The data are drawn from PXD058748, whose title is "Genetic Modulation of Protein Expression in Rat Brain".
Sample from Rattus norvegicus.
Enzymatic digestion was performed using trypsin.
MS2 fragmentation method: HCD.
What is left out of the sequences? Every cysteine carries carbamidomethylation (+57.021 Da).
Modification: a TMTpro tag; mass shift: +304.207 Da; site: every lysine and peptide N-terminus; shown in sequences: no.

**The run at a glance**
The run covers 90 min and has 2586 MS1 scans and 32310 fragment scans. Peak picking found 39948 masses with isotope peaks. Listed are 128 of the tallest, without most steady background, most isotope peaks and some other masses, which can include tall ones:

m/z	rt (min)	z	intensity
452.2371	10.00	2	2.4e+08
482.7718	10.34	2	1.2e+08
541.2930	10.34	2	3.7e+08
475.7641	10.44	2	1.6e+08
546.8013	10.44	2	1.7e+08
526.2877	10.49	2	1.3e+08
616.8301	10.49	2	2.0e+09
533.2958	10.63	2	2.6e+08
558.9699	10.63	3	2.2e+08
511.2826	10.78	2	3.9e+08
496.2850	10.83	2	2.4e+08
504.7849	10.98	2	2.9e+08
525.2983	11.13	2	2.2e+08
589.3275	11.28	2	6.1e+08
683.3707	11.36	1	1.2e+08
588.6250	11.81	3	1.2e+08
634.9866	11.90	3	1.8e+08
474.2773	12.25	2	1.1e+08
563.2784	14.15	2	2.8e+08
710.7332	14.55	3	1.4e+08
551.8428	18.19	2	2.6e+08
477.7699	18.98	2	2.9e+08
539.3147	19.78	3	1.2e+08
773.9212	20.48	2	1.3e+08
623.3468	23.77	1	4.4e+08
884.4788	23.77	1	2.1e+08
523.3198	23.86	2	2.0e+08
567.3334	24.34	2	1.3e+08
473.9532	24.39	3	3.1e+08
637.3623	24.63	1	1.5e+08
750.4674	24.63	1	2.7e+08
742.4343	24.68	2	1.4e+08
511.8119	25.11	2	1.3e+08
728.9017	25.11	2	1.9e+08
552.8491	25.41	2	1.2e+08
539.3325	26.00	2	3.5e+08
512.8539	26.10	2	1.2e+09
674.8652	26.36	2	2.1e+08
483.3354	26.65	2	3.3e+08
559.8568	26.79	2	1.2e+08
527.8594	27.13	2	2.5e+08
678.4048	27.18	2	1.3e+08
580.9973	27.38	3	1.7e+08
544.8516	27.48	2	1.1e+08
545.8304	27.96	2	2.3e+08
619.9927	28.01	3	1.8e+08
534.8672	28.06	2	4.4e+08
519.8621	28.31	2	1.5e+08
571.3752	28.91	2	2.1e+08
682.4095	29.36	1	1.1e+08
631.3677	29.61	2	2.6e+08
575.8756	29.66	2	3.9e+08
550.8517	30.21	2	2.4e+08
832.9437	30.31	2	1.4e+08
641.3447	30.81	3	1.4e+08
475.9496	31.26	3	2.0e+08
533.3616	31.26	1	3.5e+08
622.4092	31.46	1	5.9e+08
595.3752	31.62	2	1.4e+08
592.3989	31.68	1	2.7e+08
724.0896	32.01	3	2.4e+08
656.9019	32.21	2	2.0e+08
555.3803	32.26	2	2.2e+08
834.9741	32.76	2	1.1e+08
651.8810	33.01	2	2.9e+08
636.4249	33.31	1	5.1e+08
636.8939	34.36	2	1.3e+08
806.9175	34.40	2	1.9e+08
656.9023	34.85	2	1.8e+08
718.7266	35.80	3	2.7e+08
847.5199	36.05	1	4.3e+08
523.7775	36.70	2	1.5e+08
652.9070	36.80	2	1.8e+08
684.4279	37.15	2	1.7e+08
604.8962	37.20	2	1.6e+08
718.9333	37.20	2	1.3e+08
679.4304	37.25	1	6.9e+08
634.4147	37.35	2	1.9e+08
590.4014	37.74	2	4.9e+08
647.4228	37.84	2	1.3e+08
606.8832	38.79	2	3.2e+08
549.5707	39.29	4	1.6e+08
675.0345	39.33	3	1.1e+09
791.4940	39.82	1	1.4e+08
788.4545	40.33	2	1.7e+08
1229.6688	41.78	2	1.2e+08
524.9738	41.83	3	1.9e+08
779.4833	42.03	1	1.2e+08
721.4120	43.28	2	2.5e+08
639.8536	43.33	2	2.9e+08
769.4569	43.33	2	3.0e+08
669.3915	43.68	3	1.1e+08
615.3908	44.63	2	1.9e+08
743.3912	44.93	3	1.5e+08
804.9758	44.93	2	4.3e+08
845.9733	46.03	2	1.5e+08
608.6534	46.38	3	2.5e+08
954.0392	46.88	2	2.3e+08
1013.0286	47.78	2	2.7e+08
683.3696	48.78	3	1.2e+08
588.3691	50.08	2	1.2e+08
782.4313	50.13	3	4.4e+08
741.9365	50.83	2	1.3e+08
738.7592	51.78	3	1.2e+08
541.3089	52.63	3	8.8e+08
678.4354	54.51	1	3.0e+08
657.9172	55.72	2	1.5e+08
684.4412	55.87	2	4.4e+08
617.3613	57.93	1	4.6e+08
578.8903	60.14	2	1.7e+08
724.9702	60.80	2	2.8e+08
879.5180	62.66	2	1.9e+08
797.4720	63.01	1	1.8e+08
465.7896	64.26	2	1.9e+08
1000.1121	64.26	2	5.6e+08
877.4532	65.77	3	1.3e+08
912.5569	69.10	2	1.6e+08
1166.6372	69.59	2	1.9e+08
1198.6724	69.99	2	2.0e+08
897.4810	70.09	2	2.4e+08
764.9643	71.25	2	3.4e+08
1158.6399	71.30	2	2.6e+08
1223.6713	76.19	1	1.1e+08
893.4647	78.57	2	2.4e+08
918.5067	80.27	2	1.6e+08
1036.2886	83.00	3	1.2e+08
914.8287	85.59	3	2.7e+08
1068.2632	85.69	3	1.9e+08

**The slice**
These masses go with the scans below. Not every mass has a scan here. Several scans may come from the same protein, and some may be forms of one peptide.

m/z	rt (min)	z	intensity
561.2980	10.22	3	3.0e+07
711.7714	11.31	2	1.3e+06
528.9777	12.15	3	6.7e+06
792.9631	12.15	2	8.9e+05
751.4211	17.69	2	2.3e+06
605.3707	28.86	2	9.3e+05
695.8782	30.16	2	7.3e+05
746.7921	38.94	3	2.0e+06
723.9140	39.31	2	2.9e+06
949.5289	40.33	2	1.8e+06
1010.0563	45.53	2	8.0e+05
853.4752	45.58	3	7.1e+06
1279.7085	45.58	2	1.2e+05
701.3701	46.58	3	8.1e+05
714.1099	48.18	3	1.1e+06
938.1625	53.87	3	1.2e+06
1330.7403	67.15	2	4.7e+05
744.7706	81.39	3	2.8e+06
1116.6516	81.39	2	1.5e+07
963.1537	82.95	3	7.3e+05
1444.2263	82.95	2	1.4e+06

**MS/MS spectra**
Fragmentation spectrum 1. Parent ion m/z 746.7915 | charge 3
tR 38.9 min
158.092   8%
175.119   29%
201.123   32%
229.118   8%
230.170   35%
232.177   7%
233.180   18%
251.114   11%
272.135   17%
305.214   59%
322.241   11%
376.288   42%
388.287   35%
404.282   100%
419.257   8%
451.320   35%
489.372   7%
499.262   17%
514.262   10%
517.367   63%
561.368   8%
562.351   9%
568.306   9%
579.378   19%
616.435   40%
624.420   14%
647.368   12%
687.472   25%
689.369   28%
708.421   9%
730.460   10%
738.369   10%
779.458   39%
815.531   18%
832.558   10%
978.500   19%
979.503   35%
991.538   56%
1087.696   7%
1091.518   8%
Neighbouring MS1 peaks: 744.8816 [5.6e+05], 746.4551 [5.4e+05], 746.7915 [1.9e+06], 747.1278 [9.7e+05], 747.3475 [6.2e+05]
Peak assignments: 451.320 (y1); 579.378 (y2); 708.421 (y3); 779.458 (y4); 991.538 (y6); 404.282 (b1); 517.367 (b2); 616.435 (b3); 687.472 (b4); 815.531 (b5); 624.420 (b6^2); 730.460 (b8^2); 561.368 (y2-H2O); 562.351 (y2-NH3); 376.288 (a1); 489.372 (a2); 305.214 (tag ion)
Possible identities:
1) VIVAQKPDAEQK - 0.99

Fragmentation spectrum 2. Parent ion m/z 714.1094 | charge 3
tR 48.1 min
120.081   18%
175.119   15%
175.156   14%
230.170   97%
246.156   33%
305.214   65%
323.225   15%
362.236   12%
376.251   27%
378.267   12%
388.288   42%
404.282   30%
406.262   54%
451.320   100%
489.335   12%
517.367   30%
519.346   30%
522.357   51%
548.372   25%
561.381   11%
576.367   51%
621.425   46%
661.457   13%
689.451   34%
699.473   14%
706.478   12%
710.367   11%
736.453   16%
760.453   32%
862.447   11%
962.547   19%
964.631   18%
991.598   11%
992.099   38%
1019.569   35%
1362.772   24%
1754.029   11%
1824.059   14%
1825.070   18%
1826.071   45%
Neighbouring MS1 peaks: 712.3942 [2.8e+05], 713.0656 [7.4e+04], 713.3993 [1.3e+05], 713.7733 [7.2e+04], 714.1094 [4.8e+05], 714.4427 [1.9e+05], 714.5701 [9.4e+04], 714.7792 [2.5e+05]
Peak assignments: 451.320 (y1); 522.357 (y2); 621.425 (y3); 736.453 (y4); 962.547 (y6); 1019.569 (y7); 406.262 (b1); 519.346 (b2); 576.367 (b3); 689.451 (b4); 561.381 (b5^2); 760.453 (b9^2); 378.267 (a1); 548.372 (a3); 661.457 (a4); 305.214 (tag ion)
Possible identities:
1) TLGIKGPEDVAK - 0.99

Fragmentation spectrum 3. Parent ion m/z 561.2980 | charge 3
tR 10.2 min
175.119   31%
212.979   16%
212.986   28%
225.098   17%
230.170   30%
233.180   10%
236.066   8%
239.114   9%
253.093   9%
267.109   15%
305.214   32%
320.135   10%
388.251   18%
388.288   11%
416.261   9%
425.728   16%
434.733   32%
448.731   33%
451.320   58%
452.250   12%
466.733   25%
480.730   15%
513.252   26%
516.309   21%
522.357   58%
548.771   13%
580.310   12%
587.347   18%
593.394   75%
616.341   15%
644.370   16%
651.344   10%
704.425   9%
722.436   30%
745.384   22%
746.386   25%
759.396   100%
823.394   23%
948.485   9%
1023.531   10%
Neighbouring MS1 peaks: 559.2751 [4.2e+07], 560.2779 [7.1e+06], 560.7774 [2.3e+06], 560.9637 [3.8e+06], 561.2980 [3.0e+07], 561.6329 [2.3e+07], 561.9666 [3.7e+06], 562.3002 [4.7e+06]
Peak assignments: 451.320 (y1); 522.357 (y2); 593.394 (y3); 722.436 (y4); 452.250 (b1); 580.310 (b2); 651.344 (b3); 823.394 (b5); 480.730 (b6^2); 704.425 (y4-H2O); 516.309 (b2-CH4SO); 587.347 (b3-CH4SO); 644.370 (b4-CH4SO); 759.396 (b5-CH4SO); 305.214 (tag ion)
Possible identities:
1) M[Oxidation]QAGDHEAAK - 0.99

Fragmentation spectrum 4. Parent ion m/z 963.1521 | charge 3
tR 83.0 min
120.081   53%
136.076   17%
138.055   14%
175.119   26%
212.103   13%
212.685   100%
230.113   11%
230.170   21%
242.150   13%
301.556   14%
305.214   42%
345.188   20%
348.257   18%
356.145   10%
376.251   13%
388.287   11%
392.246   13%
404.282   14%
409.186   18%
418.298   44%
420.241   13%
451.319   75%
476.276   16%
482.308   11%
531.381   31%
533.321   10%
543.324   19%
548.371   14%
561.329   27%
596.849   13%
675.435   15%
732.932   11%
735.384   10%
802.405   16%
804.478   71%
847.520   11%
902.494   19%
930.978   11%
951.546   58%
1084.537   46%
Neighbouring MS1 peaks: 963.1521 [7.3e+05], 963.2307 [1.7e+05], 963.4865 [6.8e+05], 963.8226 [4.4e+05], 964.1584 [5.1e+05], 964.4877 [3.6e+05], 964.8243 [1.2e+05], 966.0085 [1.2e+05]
Peak assignments: 175.119 (y1); 409.186 (y3); 418.298 (b1); 531.381 (b2); 675.435 (b4); 804.478 (b5); 951.546 (b6); 345.188 (y3-CH4SO); 543.324 (y5-CH4SO); 802.405 (y8-CH4SO); 1084.537 (y11-CH4SO); 242.150 (int IGA); 120.081 (Imm-F); 305.214 (tag ion)
Possible identities:
1) LISGEFIGALAM[Oxidation]SEPNAGSDVVSM[Oxidation]R - 0.90

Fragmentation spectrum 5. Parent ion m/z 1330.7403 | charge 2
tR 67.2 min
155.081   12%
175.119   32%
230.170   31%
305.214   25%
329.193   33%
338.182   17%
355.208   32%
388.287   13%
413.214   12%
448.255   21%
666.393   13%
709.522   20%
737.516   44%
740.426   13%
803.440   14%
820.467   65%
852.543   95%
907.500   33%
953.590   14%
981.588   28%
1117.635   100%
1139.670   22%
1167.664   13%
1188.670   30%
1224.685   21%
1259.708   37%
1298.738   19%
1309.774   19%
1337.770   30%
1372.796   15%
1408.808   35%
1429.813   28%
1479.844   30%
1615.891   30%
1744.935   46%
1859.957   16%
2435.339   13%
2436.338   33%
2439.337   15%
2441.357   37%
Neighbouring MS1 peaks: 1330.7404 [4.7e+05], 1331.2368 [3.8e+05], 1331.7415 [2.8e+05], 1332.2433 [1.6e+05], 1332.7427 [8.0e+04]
Peak assignments: 175.119 (y1); 737.516 (b1); 852.543 (b2); 981.588 (b3); 1167.664 (b4); 1224.685 (b5); 1337.770 (b6); 1408.808 (b7); 1479.844 (b8); 355.208 (y3-CH4SO); 666.393 (y6-CH4SO); 820.467 (y8-CH4SO); 907.500 (y9-CH4SO); 1117.635 (y11-CH4SO); 1188.670 (y12-CH4SO); 1259.708 (y13-CH4SO); 1372.796 (y14-CH4SO); 1429.813 (y15-CH4SO); 1615.891 (y16-CH4SO); 1744.935 (y17-CH4SO); 1859.957 (y18-CH4SO); 709.522 (a1); 953.590 (a3); 1139.670 (a4); 1309.774 (a6); 1298.738 (precursor-CH4SO^2); 305.214 (tag ion)
Possible identities:
1) KDEWGLAAPISPGPLTPM[Oxidation]R - 0.98

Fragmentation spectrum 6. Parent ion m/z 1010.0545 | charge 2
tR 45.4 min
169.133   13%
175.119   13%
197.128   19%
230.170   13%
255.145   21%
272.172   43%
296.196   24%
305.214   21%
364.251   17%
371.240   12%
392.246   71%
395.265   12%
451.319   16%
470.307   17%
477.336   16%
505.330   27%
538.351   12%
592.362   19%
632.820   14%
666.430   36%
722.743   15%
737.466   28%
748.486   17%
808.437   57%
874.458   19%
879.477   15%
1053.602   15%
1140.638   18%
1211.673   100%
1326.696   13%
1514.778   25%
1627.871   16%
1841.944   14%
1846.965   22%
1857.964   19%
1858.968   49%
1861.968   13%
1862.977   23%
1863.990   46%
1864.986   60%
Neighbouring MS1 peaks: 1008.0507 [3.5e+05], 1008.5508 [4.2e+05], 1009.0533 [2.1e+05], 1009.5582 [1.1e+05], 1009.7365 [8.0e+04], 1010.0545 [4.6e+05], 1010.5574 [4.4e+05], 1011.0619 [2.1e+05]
Peak assignments: 175.119 (y1); 272.172 (y2); 371.240 (y3); 470.307 (y4); 666.430 (y6); 737.466 (y7); 1053.602 (y10); 1140.638 (y11); 1211.673 (y12); 1326.696 (y13); 1514.778 (y15); 1627.871 (y16); 392.246 (b1); 505.330 (b2); 592.362 (b3); 808.437 (b5); 879.477 (b6); 255.145 (y2-NH3); 364.251 (a1); 477.336 (a2); 169.133 (int PV-CO); 197.128 (int PV); 296.196 (int PVV); 395.265 (int PVVV); 305.214 (tag ion)
Possible identities:
1) SLSTDASTNTAPVVVPR - 0.99

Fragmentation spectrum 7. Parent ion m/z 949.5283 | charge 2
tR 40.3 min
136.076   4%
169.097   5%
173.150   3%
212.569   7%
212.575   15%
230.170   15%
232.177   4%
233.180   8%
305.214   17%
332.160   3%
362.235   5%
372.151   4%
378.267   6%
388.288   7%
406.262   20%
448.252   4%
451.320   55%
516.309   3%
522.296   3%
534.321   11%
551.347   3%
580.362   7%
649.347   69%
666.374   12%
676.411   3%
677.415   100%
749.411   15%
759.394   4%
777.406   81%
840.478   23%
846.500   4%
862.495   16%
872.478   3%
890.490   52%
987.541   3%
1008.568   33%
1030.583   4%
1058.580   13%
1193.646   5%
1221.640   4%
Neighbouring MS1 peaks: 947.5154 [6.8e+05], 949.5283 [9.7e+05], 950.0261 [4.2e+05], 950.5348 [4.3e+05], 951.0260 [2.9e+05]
Peak assignments: 451.320 (y1); 580.362 (y2); 677.415 (y3); 840.478 (y4); 1008.568 (y6); 406.262 (b1); 534.321 (b2); 649.347 (b3); 777.406 (b4); 890.490 (b5); 987.541 (b6); 1058.580 (b7); 1221.640 (b8); 516.309 (b2-H2O); 759.394 (b4-H2O); 872.478 (b5-H2O); 378.267 (a1); 749.411 (a4); 862.495 (a5); 1030.583 (a7); 1193.646 (a8); 169.097 (int PA); 332.160 (int PAY); 372.151 (int QDQ); 136.076 (Imm-Y); 305.214 (tag ion)
Possible identities:
1) TQDQLPAYPEK - 0.99

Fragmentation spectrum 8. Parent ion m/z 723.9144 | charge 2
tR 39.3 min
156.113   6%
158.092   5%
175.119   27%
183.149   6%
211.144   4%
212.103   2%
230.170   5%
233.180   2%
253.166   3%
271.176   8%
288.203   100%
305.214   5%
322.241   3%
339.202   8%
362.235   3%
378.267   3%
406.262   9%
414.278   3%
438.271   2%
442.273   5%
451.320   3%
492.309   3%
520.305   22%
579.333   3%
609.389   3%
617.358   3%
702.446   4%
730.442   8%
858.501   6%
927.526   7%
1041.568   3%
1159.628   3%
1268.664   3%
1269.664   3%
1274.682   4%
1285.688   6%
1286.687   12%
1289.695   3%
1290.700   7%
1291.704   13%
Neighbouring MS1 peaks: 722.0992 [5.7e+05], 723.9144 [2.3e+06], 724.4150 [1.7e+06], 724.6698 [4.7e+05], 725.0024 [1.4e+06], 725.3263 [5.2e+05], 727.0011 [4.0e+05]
Peak assignments: 175.119 (y1); 288.203 (y2); 927.526 (y8); 1041.568 (y9); 406.262 (b1); 520.305 (b2); 617.358 (b3); 730.442 (b4); 858.501 (b5); 1159.628 (b8); 158.092 (y1-NH3); 271.176 (y2-NH3); 378.267 (a1); 492.309 (a2); 702.446 (a4); 183.149 (int PI-CO); 211.144 (int PI); 212.103 (int NP); 339.202 (int PIQ); 438.271 (int PIQV); 305.214 (tag ion)
Possible identities:
1) TNPIQVSDIR - 0.99

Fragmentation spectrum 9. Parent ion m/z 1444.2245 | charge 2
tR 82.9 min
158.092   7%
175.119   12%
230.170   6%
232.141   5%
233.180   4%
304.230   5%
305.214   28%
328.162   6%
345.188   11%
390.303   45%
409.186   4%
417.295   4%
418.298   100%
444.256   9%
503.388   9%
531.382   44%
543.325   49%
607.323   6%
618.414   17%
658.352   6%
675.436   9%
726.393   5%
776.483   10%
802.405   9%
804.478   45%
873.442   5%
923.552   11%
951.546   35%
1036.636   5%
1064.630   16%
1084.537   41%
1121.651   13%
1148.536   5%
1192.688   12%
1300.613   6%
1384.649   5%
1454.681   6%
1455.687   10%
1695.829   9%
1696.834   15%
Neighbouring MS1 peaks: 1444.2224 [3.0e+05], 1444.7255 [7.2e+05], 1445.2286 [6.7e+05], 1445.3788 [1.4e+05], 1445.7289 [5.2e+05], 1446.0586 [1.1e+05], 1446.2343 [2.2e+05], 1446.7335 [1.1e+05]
Same neutral mass as scan 4, in a different charge state and at about the same time. Shared peaks include scan 4's b1, b2, b4, b5, b6, y1 and y3.
Peak assignments: 175.119 (y1); 409.186 (y3); 607.323 (y5); 1148.536 (y11); 418.298 (b1); 531.382 (b2); 618.414 (b3); 675.436 (b4); 804.478 (b5); 951.546 (b6); 1064.630 (b7); 1121.651 (b8); 1192.688 (b9); 158.092 (y1-NH3); 345.188 (y3-CH4SO); 444.256 (y4-CH4SO); 543.325 (y5-CH4SO); 658.352 (y6-CH4SO); 802.405 (y8-CH4SO); 873.442 (y9-CH4SO); 1084.537 (y11-CH4SO); 1300.613 (y13-CH4SO); 390.303 (a1); 503.388 (a2); 776.483 (a5); 923.552 (a6); 1036.636 (a7); 305.214 (tag ion)
Possible identities:
1) LISGEFIGALAM[Oxidation]SEPNAGSDVVSM[Oxidation]R - 0.99

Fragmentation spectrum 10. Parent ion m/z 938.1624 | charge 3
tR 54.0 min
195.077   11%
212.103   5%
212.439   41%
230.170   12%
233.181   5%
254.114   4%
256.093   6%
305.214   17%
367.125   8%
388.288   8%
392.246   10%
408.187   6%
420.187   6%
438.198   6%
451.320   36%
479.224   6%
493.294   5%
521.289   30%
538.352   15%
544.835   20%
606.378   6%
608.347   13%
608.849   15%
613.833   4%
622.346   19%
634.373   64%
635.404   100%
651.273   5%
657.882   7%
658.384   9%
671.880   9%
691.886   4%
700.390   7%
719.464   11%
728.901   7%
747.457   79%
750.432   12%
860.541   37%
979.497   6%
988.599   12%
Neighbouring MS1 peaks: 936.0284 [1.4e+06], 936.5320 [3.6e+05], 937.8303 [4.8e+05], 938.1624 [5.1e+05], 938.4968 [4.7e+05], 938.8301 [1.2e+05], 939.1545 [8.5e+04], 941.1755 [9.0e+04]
Peak assignments: 451.320 (y1); 538.352 (y2); 635.404 (y3); 750.432 (y4); 979.497 (y6); 392.246 (b1); 521.289 (b2); 634.373 (b3); 747.457 (b4); 860.541 (b5); 988.599 (b6); 493.294 (a2); 606.378 (a3); 719.464 (a4); 305.214 (tag ion)
Possible identities:
1) SELLIQM[Oxidation]DGVGGALENDDPSK - 0.90

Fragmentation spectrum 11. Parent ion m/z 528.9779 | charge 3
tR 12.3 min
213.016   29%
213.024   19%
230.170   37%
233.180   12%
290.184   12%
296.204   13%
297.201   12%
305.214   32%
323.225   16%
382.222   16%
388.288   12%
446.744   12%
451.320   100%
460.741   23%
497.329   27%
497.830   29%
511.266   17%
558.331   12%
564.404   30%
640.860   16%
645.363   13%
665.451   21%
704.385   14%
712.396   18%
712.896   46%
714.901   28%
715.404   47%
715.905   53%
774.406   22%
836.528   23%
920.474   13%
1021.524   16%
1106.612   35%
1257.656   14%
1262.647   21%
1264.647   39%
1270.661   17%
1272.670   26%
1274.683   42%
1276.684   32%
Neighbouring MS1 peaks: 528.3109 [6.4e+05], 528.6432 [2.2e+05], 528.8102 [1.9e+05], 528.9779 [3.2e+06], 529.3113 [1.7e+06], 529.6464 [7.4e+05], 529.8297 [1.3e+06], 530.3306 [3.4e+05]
Peak assignments: 451.320 (y1); 564.404 (y2); 665.451 (y3); 920.474 (b5); 460.741 (b5^2); 1021.524 (b6); 511.266 (b6^2); 558.331 (b2-NH3); 645.363 (b3-NH3); 774.406 (b4-NH3); 305.214 (tag ion)
Possible identities:
1) RNSEETLK - 0.90

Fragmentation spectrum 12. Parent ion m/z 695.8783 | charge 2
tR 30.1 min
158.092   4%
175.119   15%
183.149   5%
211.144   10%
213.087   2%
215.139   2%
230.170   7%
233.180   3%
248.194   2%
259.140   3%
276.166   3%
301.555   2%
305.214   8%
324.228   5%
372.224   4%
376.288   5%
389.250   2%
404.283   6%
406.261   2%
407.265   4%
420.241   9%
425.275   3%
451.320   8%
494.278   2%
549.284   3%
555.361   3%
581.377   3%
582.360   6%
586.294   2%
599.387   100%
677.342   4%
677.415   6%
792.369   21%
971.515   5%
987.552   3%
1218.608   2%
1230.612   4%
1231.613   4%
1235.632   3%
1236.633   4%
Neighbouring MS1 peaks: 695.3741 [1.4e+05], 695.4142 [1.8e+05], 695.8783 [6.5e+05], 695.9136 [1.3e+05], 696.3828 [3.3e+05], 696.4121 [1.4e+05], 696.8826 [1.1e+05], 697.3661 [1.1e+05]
Peak assignments: 175.119 (y1); 276.166 (y2); 389.250 (y3); 599.387 (y5); 971.515 (y8); 420.241 (b1); 549.284 (b2); 677.342 (b3); 792.369 (b4); 158.092 (y1-NH3); 259.140 (y2-NH3); 372.224 (y3-NH3); 581.377 (y5-H2O); 582.360 (y5-NH3); 183.149 (int PL-CO); 211.144 (int PL); 213.087 (int DP); 215.139 (int LT); 324.228 (int PLL); 425.275 (int PLLT); 305.214 (tag ion)
Possible identities:
1) DEQDPLLTR - 0.99

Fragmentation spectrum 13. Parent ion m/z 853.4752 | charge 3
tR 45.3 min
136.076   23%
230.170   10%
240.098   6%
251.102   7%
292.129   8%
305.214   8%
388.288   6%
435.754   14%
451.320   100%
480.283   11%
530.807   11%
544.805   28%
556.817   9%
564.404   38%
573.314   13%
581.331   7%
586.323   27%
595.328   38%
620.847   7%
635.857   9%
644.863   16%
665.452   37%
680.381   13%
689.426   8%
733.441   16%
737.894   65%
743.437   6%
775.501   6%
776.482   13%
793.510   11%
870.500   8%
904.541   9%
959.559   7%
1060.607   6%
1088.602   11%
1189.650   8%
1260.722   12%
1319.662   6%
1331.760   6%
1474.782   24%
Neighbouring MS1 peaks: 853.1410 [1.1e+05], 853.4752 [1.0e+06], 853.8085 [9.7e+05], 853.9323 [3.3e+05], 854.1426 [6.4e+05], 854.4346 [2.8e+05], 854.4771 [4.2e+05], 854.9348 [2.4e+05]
Peak assignments: 451.320 (y1); 564.404 (y2); 665.452 (y3); 793.510 (y4); 635.857 (y8^2); 689.426 (b3); 959.559 (b6); 480.283 (b6^2); 1088.602 (b7); 544.805 (b7^2); 1189.650 (b8); 595.328 (b8^2); 644.863 (b9^2); 680.381 (b10^2); 1474.782 (b11); 737.894 (b11^2); 775.501 (y4-H2O); 776.482 (y4-NH3); 904.541 (y5-NH3); 743.437 (b4-NH3); 586.323 (b8-H2O^2); 1060.607 (a7); 292.129 (int YQ); 136.076 (Imm-Y); 305.214 (tag ion)
Possible identities:
1) RVEAAQETVADYQQTIK - 0.99

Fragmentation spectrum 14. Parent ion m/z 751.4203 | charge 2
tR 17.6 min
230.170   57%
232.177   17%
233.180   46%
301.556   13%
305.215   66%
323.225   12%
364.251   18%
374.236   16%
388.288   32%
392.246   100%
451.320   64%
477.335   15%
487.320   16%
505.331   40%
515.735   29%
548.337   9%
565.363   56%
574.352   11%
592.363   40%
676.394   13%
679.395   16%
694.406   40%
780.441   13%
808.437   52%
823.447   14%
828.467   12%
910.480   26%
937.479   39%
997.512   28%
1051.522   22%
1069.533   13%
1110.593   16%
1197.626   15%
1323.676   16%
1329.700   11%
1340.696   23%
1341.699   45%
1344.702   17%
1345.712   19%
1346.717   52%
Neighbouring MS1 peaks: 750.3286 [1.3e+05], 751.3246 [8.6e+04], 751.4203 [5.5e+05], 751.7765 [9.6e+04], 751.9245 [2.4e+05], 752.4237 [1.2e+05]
Peak assignments: 451.320 (y1); 565.363 (y2); 694.406 (y3); 823.447 (y4); 910.480 (y5); 997.512 (y6); 1110.593 (y7); 392.246 (b1); 505.331 (b2); 592.363 (b3); 679.395 (b4); 808.437 (b5); 937.479 (b6); 1051.522 (b7); 548.337 (y2-NH3); 676.394 (y3-H2O); 487.320 (b2-H2O); 574.352 (b3-H2O); 364.251 (a1); 477.335 (a2); 780.441 (a5); 305.215 (tag ion)
Possible identities:
1) SLSSEENK - 0.99

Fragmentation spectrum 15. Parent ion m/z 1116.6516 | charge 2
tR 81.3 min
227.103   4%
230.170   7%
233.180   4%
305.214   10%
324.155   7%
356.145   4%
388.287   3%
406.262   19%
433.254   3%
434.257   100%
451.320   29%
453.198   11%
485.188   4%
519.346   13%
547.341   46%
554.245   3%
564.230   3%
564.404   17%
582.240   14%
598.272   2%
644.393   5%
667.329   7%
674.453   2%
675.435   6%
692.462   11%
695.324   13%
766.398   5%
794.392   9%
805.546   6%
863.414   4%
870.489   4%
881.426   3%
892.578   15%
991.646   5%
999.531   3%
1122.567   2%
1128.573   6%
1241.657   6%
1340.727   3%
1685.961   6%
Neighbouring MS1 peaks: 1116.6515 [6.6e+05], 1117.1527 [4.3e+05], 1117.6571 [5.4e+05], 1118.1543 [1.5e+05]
Peak assignments: 451.320 (y1); 564.404 (y2); 692.462 (y3); 805.546 (y4); 892.578 (y5); 991.646 (y6); 1685.961 (y12); 434.257 (b1); 547.341 (b2); 644.393 (b3); 870.489 (b5); 999.531 (b6); 1128.573 (b7); 1241.657 (b8); 1340.727 (b9); 674.453 (y3-H2O); 675.435 (y3-NH3); 406.262 (a1); 519.346 (a2); 227.103 (int PE); 324.155 (int PPE); 356.145 (int PEE); 453.198 (int PPEE); 485.188 (int PEEE); 582.240 (int PPEEE); 598.272 (int PEEEL); 695.324 (int PPEEEL); 305.214 (tag ion)
Possible identities:
1) ELPPEEELVSLQLK - 0.99

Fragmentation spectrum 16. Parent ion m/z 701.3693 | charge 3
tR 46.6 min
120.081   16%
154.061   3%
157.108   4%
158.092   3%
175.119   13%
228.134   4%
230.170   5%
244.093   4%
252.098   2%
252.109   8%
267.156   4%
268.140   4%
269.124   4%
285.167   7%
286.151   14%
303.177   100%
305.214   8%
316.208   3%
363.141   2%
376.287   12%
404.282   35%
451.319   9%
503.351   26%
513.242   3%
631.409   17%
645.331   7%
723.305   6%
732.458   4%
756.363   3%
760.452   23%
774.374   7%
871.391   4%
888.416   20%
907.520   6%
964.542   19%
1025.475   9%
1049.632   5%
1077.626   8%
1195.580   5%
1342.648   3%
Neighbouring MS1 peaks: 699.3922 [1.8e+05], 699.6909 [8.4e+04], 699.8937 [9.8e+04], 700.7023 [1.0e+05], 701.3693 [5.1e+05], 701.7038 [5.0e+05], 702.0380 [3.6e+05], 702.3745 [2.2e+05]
Peak assignments: 175.119 (y1); 303.177 (y2); 645.331 (y5); 774.374 (y6); 888.416 (y7); 1025.475 (y8); 513.242 (y8^2); 1195.580 (y10); 1342.648 (y11); 404.282 (b1); 503.351 (b2); 631.409 (b3); 760.452 (b4); 907.520 (b5); 964.542 (b6); 1077.626 (b7); 157.108 (y1-H2O); 158.092 (y1-NH3); 285.167 (y2-H2O); 286.151 (y2-NH3); 756.363 (y6-H2O); 871.391 (y7-NH3); 376.287 (a1); 732.458 (a4); 1049.632 (a7); 228.134 (int VQ); 244.093 (int NE); 252.109 (int HN); 120.081 (Imm-F); 305.214 (tag ion)
Possible identities:
1) VVQEFGLHNENLDQR - 0.99

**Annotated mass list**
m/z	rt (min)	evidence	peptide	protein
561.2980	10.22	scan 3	M[Oxidation]QAGDHEAAK	Camk4
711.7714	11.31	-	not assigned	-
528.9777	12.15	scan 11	RNSEETLK	Camk4
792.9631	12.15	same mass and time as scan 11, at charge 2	RNSEETLK	Camk4
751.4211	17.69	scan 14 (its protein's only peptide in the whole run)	SLSSEENK	Sra1 (rests on one peptide)
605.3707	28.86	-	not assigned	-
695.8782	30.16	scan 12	DEQDPLLTR	Cwc22
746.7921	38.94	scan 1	VIVAQKPDAEQK	Cwc22
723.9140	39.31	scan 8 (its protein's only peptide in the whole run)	TNPIQVSDIR	Ptprj (rests on one peptide)
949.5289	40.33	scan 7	TQDQLPAYPEK	Trappc8
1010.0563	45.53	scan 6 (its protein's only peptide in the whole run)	SLSTDASTNTAPVVVPR	Larp4b (rests on one peptide)
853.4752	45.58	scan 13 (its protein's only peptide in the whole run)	RVEAAQETVADYQQTIK	Dctn1 (rests on one peptide)
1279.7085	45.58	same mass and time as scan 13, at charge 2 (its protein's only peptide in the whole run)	RVEAAQETVADYQQTIK	Dctn1 (rests on one peptide)
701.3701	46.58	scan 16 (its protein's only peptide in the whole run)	VVQEFGLHNENLDQR	Tut7 (rests on one peptide)
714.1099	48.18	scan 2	TLGIKGPEDVAK	Iars1
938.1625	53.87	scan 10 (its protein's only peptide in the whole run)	SELLIQM[Oxidation]DGVGGALENDDPSK	Katnal1 (rests on one peptide)
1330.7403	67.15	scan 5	KDEWGLAAPISPGPLTPM[Oxidation]R	Map2
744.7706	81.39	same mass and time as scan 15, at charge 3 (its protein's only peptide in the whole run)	ELPPEEELVSLQLK	Nlgn2 (rests on one peptide)
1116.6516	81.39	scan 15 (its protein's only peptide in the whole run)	ELPPEEELVSLQLK	Nlgn2 (rests on one peptide)
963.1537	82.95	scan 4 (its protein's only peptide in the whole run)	LISGEFIGALAM[Oxidation]SEPNAGSDVVSM[Oxidation]R	Ivd (rests on one peptide)
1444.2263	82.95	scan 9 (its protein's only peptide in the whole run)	LISGEFIGALAM[Oxidation]SEPNAGSDVVSM[Oxidation]R	Ivd (rests on one peptide)

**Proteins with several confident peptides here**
- Scans 1 and 12: 2 peptides of Pre-mRNA-splicing factor CWC22 homolog (Cwc22, A6HMK0). These scans cover residues 121-129 and 655-666 of its 906 residues.
- Scans 3 and 11: 2 peptides of Calcium/calmodulin-dependent protein kinase type IV (Camk4, P13234). These scans cover residues 372-381 and 435-442 of its 474 residues.